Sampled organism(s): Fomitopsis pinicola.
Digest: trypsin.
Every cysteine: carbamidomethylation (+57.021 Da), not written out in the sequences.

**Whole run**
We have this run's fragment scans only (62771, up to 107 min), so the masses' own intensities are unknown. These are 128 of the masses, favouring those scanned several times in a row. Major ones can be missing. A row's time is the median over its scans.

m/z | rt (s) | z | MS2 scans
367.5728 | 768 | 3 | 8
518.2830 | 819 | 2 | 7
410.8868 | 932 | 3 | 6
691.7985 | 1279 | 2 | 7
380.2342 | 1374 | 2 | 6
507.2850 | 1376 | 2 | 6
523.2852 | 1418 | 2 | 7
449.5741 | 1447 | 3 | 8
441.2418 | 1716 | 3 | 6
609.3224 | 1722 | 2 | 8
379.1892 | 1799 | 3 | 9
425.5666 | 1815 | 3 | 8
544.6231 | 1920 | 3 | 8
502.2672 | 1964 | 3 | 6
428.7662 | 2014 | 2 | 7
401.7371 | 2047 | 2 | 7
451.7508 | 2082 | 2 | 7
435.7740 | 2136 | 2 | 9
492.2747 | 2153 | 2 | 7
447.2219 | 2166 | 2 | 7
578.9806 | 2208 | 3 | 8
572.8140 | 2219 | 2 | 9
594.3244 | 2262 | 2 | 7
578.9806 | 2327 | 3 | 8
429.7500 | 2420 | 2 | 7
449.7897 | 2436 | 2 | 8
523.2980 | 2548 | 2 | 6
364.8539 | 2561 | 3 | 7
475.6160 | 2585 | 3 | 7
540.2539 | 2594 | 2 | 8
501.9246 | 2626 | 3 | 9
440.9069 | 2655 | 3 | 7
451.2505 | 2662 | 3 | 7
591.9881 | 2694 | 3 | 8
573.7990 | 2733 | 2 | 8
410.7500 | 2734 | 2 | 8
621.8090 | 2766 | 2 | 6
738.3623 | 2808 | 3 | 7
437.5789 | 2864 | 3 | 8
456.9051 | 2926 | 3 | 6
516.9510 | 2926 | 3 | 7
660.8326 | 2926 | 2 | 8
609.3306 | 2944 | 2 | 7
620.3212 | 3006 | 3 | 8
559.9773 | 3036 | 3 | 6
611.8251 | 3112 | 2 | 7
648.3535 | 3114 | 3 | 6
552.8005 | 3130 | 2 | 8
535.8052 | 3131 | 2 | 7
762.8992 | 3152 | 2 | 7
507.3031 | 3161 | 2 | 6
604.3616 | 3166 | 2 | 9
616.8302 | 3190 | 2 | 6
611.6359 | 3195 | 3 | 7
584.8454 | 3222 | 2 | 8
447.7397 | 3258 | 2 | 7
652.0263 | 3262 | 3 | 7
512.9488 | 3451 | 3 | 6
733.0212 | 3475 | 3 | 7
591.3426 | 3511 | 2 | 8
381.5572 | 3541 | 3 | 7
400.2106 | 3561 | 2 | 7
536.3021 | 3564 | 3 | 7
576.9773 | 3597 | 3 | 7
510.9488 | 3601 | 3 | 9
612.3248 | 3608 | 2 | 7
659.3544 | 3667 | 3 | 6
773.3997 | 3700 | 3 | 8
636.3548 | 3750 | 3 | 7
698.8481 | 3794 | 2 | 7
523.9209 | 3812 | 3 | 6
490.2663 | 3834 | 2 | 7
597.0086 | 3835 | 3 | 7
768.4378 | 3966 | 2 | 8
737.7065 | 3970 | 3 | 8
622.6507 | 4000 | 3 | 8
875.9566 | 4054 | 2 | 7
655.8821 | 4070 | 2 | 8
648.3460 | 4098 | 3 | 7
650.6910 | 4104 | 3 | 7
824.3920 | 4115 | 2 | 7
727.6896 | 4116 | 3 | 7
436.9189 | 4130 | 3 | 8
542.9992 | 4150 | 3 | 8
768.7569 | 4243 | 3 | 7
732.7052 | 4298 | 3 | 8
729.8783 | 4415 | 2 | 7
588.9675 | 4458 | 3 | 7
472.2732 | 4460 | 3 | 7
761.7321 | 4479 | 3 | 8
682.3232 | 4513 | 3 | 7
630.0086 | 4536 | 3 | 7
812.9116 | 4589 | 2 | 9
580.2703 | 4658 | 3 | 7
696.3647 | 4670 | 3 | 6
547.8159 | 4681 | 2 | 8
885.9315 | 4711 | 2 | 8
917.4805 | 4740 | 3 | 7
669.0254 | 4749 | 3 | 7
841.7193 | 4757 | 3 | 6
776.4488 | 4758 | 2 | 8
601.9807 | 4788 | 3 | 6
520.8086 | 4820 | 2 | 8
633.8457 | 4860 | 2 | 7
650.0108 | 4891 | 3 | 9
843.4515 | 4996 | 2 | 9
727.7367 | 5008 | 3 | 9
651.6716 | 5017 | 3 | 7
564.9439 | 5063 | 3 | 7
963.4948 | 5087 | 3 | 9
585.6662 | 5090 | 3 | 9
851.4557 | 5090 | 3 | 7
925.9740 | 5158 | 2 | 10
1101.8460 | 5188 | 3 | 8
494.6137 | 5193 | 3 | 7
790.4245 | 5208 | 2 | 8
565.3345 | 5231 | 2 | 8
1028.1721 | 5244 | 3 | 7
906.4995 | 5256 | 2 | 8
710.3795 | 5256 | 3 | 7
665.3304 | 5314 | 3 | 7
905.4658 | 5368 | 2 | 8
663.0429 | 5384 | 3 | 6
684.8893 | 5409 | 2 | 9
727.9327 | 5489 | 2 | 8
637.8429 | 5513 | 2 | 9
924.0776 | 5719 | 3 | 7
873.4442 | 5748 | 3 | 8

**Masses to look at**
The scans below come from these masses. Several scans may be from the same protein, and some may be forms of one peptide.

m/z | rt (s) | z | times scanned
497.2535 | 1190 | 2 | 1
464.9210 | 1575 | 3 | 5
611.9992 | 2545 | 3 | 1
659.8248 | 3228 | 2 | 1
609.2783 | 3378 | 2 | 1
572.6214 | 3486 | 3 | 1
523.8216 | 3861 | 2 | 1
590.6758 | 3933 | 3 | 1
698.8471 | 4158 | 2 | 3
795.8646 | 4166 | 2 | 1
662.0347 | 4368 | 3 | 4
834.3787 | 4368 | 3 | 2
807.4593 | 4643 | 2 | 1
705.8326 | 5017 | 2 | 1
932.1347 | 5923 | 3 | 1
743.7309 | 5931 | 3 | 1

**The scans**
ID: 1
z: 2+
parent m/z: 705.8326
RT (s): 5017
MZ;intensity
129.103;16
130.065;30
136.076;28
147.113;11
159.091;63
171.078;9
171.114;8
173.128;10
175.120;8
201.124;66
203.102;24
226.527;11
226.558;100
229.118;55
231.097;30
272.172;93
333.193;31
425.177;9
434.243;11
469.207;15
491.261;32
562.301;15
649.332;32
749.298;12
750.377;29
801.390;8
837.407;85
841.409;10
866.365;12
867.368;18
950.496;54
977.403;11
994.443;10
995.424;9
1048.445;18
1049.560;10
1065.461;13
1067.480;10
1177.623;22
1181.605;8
Putative IDs:
1. TELSLSDMFDPR 90%
Identified fragments: {"175.120": "y1", "272.172": "y2", "867.368": "y7", "1067.480": "y9", "231.097": "b2", "425.177": "y7-H2O²⁺", "203.102": "a2"}

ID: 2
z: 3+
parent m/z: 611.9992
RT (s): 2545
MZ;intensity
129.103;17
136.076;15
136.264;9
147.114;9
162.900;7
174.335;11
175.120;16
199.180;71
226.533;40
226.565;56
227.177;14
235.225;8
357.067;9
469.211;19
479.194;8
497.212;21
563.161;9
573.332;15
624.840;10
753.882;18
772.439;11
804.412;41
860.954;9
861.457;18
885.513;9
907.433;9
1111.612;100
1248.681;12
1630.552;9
Putative IDs:
1. ILTGNSHPELAQAVVER 99%
Identified fragments: {"175.120": "y1", "573.332": "y5", "772.439": "y7", "885.513": "y8", "1111.612": "y10", "1248.681": "y11", "624.840": "y11²⁺", "753.882": "y14²⁺", "804.412": "y15²⁺", "860.954": "y16²⁺", "227.177": "b2", "199.180": "a2", "861.457": "y16²⁺ M+1"}

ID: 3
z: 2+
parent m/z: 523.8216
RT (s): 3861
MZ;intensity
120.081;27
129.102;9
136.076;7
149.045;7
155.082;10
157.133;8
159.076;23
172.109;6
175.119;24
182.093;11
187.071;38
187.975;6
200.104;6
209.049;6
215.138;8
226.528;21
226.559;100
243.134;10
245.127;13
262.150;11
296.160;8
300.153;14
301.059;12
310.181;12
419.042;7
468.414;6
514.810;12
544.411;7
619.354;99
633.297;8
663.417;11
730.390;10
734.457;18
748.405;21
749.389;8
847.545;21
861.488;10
Putative IDs:
1. QALAYILVR 99%
Identified fragments: {"175.119": "y1", "663.417": "y5", "734.457": "y6", "847.545": "y7", "200.104": "b2", "182.093": "b2-H2O", "296.160": "b3-NH3", "172.109": "a2", "514.810": "p-H2O²⁺", "136.076": "immonium Y"}

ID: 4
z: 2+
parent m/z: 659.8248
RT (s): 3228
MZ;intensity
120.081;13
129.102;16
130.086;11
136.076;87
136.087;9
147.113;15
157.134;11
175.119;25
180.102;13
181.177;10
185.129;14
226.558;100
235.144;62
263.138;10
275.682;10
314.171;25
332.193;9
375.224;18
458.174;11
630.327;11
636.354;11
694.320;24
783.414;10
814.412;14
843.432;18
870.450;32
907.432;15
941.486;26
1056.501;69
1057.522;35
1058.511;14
Putative IDs:
1. YVDASFYQVAR 99%
Identified fragments: {"175.119": "y1", "636.354": "y5", "783.414": "y6", "870.450": "y7", "941.486": "y8", "1056.501": "y9", "263.138": "b2", "235.144": "a2", "120.081": "immonium F", "136.076": "immonium Y"}

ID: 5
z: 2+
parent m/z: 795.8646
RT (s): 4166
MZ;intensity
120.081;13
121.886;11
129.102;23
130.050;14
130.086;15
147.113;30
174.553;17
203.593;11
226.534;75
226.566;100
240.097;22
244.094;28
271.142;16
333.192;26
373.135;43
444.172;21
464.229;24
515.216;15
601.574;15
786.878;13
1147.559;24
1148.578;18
Putative IDs:
1. (ac)-SQDAAEQNIQMWK 99%
Identified fragments: {"147.113": "y1", "333.192": "y2", "464.229": "y3", "1147.559": "y9", "130.050": "b1", "373.135": "b3", "444.172": "b4", "515.216": "b5", "129.102": "y1-H2O", "130.086": "y1-NH3", "240.097": "b2-H2O", "244.094": "internal QD"}

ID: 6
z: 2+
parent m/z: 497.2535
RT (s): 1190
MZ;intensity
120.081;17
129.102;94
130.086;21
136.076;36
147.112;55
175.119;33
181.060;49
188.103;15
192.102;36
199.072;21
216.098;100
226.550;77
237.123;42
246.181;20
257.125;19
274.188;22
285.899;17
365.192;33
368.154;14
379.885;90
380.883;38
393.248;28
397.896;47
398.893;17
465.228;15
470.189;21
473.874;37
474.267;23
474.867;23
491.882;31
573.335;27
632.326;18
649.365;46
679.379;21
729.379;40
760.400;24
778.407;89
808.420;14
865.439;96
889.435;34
Putative IDs:
1. SQEGAQFVK 99%
Identified fragments: {"147.112": "y1", "246.181": "y2", "393.248": "y3", "649.365": "y6", "778.407": "y7", "216.098": "b2", "129.102": "y1-H2O", "130.086": "y1-NH3", "760.400": "y7-H2O", "889.435": "y8-NH3", "199.072": "b2-NH3", "188.103": "a2", "257.125": "internal GAQ", "120.081": "immonium F"}

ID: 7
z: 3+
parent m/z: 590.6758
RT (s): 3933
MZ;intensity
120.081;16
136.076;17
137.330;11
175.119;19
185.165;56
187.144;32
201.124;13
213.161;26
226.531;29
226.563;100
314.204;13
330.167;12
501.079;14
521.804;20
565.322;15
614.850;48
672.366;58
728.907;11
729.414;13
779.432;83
Putative IDs:
1. LVTIDVSPTIAESIRR 65%
2. IVTIDVSPTIAESIRR 25%
Leucine and isoleucine cannot be told apart here.
Identified fragments for the first candidate: {"175.119": "y1", "521.804": "y9²⁺", "565.322": "y10²⁺", "614.850": "y11²⁺", "672.366": "y12²⁺", "728.907": "y13²⁺", "779.432": "y14²⁺", "213.161": "b2", "314.204": "b3", "185.165": "a2", "201.124": "internal VT", "330.167": "internal TID", "729.414": "y13²⁺ M+1"}

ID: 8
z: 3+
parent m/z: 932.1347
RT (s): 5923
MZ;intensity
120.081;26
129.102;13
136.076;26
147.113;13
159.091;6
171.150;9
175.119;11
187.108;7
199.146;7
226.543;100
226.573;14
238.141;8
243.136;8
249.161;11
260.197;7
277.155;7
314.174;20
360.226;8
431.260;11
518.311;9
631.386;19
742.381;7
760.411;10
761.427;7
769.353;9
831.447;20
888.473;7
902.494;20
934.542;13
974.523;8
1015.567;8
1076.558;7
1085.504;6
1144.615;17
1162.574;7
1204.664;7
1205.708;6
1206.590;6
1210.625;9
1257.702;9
Putative IDs:
1. VVDVSYGGENGFNQAIELAAESLANVK 90%
Identified fragments: {"147.113": "y1", "360.226": "y3", "431.260": "y4", "631.386": "y6", "760.411": "y7", "831.447": "y8", "902.494": "y9", "1015.567": "y10", "1144.615": "y11", "1257.702": "y12", "199.146": "b2", "314.174": "b3", "129.102": "y1-H2O", "171.150": "a2", "187.108": "internal VS", "243.136": "internal IE", "120.081": "immonium F", "136.076": "immonium Y"}

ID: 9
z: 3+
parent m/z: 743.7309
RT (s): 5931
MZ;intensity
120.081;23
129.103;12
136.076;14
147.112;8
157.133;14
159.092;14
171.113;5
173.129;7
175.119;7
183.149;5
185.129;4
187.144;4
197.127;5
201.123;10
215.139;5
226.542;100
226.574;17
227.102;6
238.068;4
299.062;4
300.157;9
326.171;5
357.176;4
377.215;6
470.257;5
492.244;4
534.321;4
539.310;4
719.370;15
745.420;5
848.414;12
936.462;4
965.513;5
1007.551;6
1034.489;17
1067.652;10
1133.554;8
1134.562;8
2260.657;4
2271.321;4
Putative IDs:
1. ALDLGAVETLIVWENLDTTR 99%
Identified fragments: {"175.119": "y1", "377.215": "y3", "492.244": "y4", "719.370": "y6", "848.414": "y7", "1034.489": "y8", "1133.554": "y9", "965.513": "y17²⁺", "185.129": "b2", "300.157": "b3", "470.257": "b5", "157.133": "a2", "357.176": "internal ENL", "159.092": "immonium W", "1134.562": "y9 M+1"}

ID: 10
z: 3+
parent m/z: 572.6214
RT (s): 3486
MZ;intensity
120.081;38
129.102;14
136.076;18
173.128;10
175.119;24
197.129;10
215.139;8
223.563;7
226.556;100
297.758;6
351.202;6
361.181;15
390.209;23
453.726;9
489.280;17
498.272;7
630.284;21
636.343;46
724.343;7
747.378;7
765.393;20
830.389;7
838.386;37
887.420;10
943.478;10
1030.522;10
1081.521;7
Putative IDs:
1. YREFGANLEFVTNR 99%
Identified fragments: {"175.119": "y1", "390.209": "y3", "489.280": "y4", "636.343": "y5", "765.393": "y6", "724.343": "b6", "838.386": "b7", "747.378": "y6-H2O", "120.081": "immonium F", "136.076": "immonium Y"}

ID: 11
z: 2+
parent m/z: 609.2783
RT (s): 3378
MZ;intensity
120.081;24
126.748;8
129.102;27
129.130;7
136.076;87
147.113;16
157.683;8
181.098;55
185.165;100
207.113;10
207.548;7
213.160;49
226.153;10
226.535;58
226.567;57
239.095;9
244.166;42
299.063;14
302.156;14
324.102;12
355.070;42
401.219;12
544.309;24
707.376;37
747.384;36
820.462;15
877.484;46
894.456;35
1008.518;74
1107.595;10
Putative IDs:
1. YCFGVDDTLK 90%
Identified fragments: {"147.113": "y1", "747.384": "y7", "894.456": "y8", "324.102": "b2", "129.102": "y1-H2O", "120.081": "immonium F", "136.076": "immonium Y"}

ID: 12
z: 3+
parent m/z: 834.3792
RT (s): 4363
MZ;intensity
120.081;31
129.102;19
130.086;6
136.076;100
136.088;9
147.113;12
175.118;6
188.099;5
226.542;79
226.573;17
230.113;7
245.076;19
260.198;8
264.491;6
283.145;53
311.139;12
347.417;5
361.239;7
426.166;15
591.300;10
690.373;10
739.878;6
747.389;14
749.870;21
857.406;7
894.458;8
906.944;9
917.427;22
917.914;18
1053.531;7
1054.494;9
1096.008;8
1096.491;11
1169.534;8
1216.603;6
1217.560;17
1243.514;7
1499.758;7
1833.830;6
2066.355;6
Relative to scan 11, this peptide measures about 1283.57 Da heavier. Shared peaks include scan 11's y1, y7 and y8.
Putative IDs:
1. YFDEISQDTGKYCFGVDDTLK 99%
Identified fragments: {"147.113": "y1", "260.198": "y2", "361.239": "y3", "591.300": "y5", "690.373": "y6", "747.389": "y7", "894.458": "y8", "1054.494": "y9", "1217.560": "y10", "1833.830": "y16", "917.427": "y16²⁺", "1096.008": "y19²⁺", "1169.534": "y20²⁺", "311.139": "b2", "426.166": "b3", "129.102": "y1-H2O", "130.086": "y1-NH3", "283.145": "a2", "245.076": "internal DE", "120.081": "immonium F", "136.076": "immonium Y"}

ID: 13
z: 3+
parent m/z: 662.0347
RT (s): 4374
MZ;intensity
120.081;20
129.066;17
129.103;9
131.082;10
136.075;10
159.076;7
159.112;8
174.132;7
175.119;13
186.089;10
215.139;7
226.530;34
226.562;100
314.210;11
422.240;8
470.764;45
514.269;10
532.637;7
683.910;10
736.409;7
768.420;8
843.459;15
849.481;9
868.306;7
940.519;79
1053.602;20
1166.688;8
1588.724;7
Putative IDs:
1. GAGTSMISLIIPPKDQISR 99%
Identified fragments: {"175.119": "y1", "843.459": "y7", "422.240": "y7²⁺", "940.519": "y8", "470.764": "y8²⁺", "1053.602": "y9", "1166.688": "y10", "683.910": "y12²⁺", "849.481": "y15²⁺", "129.066": "b2", "186.089": "b3", "131.082": "internal GT-CO", "159.076": "internal GT"}

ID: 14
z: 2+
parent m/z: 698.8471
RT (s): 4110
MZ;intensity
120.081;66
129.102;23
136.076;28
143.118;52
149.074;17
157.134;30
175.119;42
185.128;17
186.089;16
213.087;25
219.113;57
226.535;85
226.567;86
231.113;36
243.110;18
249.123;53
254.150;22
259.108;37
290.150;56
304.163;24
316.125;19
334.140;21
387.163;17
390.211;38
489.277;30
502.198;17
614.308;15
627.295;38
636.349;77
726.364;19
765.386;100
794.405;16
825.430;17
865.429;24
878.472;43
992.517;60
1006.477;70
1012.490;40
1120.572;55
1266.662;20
Compared with scan 10, the neutral mass is about 319.16 Da lighter. Shared peaks include scan 10's y1, y3, y4, y5 and y6.
Putative IDs:
1. EFGANLEFVTNR 99%
Identified fragments: {"175.119": "y1", "390.211": "y3", "489.277": "y4", "636.349": "y5", "765.386": "y6", "878.472": "y7", "992.517": "y8", "1120.572": "y10", "334.140": "b3", "259.108": "b2-H2O", "387.163": "b4-H2O", "502.198": "b5-NH3", "249.123": "a2", "186.089": "internal AN", "243.110": "internal GAN", "120.081": "immonium F"}

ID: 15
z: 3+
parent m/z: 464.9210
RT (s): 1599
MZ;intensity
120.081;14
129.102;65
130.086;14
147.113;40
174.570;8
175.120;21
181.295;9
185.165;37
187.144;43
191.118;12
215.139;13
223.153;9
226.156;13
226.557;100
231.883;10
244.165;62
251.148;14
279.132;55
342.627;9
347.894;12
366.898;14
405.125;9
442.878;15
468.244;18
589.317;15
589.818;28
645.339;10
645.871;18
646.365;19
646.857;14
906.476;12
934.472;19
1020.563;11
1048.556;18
Putative IDs: unidentified

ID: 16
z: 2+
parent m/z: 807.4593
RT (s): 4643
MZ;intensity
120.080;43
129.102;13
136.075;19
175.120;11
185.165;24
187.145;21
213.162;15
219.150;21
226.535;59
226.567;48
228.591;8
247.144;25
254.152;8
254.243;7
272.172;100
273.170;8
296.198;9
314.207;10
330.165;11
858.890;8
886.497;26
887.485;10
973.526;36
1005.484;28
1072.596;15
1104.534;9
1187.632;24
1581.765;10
Putative IDs:
1. LVTIDVSPTIAESIR 70%
2. IVTIDVSPTIAESIR 25%
Leucine and isoleucine cannot be told apart here.
Identified fragments for the first candidate: {"175.120": "y1", "886.497": "y8", "973.526": "y9", "1072.596": "y10", "1187.632": "y11", "213.162": "b2", "314.207": "b3", "296.198": "b3-H2O", "185.165": "a2", "330.165": "internal TID"}

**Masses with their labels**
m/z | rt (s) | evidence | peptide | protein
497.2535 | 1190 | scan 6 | SQEGAQFVK | eRF1/Pelota-like N-terminal domain-containing protein (S8FP44)
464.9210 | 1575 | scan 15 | unassigned | -
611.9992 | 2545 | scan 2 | ILTGNSHPELAQAVVER | ribose-phosphate diphosphokinase (S8ETU2)
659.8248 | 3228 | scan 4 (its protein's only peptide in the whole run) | YVDASFYQVAR | Sugar phosphate transporter domain-containing protein (A0A165KI79) (rests on one peptide)
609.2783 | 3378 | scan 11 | YCFGVDDTLK | eRF1/Pelota-like N-terminal domain-containing protein (S8FP44)
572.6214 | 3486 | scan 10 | YREFGANLEFVTNR | eRF1/Pelota-like N-terminal domain-containing protein (S8FP44)
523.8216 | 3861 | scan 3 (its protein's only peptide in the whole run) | QALAYILVR | UspA domain-containing protein (S8EJH5) (rests on one peptide)
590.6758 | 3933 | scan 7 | LVTIDVSPTIAESIRR (I or L uncertain) | ribose-phosphate diphosphokinase (S8ETU2)
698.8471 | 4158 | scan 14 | EFGANLEFVTNR | eRF1/Pelota-like N-terminal domain-containing protein (S8FP44)
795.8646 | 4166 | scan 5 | (ac)-SQDAAEQNIQMWK | eRF1/Pelota-like N-terminal domain-containing protein (S8FP44)
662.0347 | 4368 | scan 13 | GAGTSMISLIIPPKDQISR | eRF1/Pelota-like N-terminal domain-containing protein (S8FP44)
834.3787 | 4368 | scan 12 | YFDEISQDTGKYCFGVDDTLK | eRF1/Pelota-like N-terminal domain-containing protein (S8FP44)
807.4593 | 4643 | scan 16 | LVTIDVSPTIAESIR (I or L uncertain) | ribose-phosphate diphosphokinase (S8ETU2)
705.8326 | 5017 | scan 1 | TELSLSDMFDPR | eRF1/Pelota-like N-terminal domain-containing protein (S8FP44)
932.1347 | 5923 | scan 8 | VVDVSYGGENGFNQAIELAAESLANVK | eRF1/Pelota-like N-terminal domain-containing protein (S8FP44)
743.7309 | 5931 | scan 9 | ALDLGAVETLIVWENLDTTR | eRF1/Pelota-like N-terminal domain-containing protein (S8FP44)

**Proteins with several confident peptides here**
- Scans 1, 5, 6, 8, 9, 10, 11, 12, 13 and 14: 10 peptides of eRF1/Pelota-like N-terminal domain-containing protein (FOMPIDRAFT_1023889, S8FP44, Fomitopsis schrenkii). These scans cover residues 2-14, 27-45, 232-243, 251-277, 288-328 and 380-402 of its 438 residues.
- Scans 2, 7 and 16: 3 peptides of ribose-phosphate diphosphokinase (FOMPIDRAFT_1138542, S8ETU2, Fomitopsis schrenkii). These scans cover residues 9-25 and 293-308 of its 334 residues.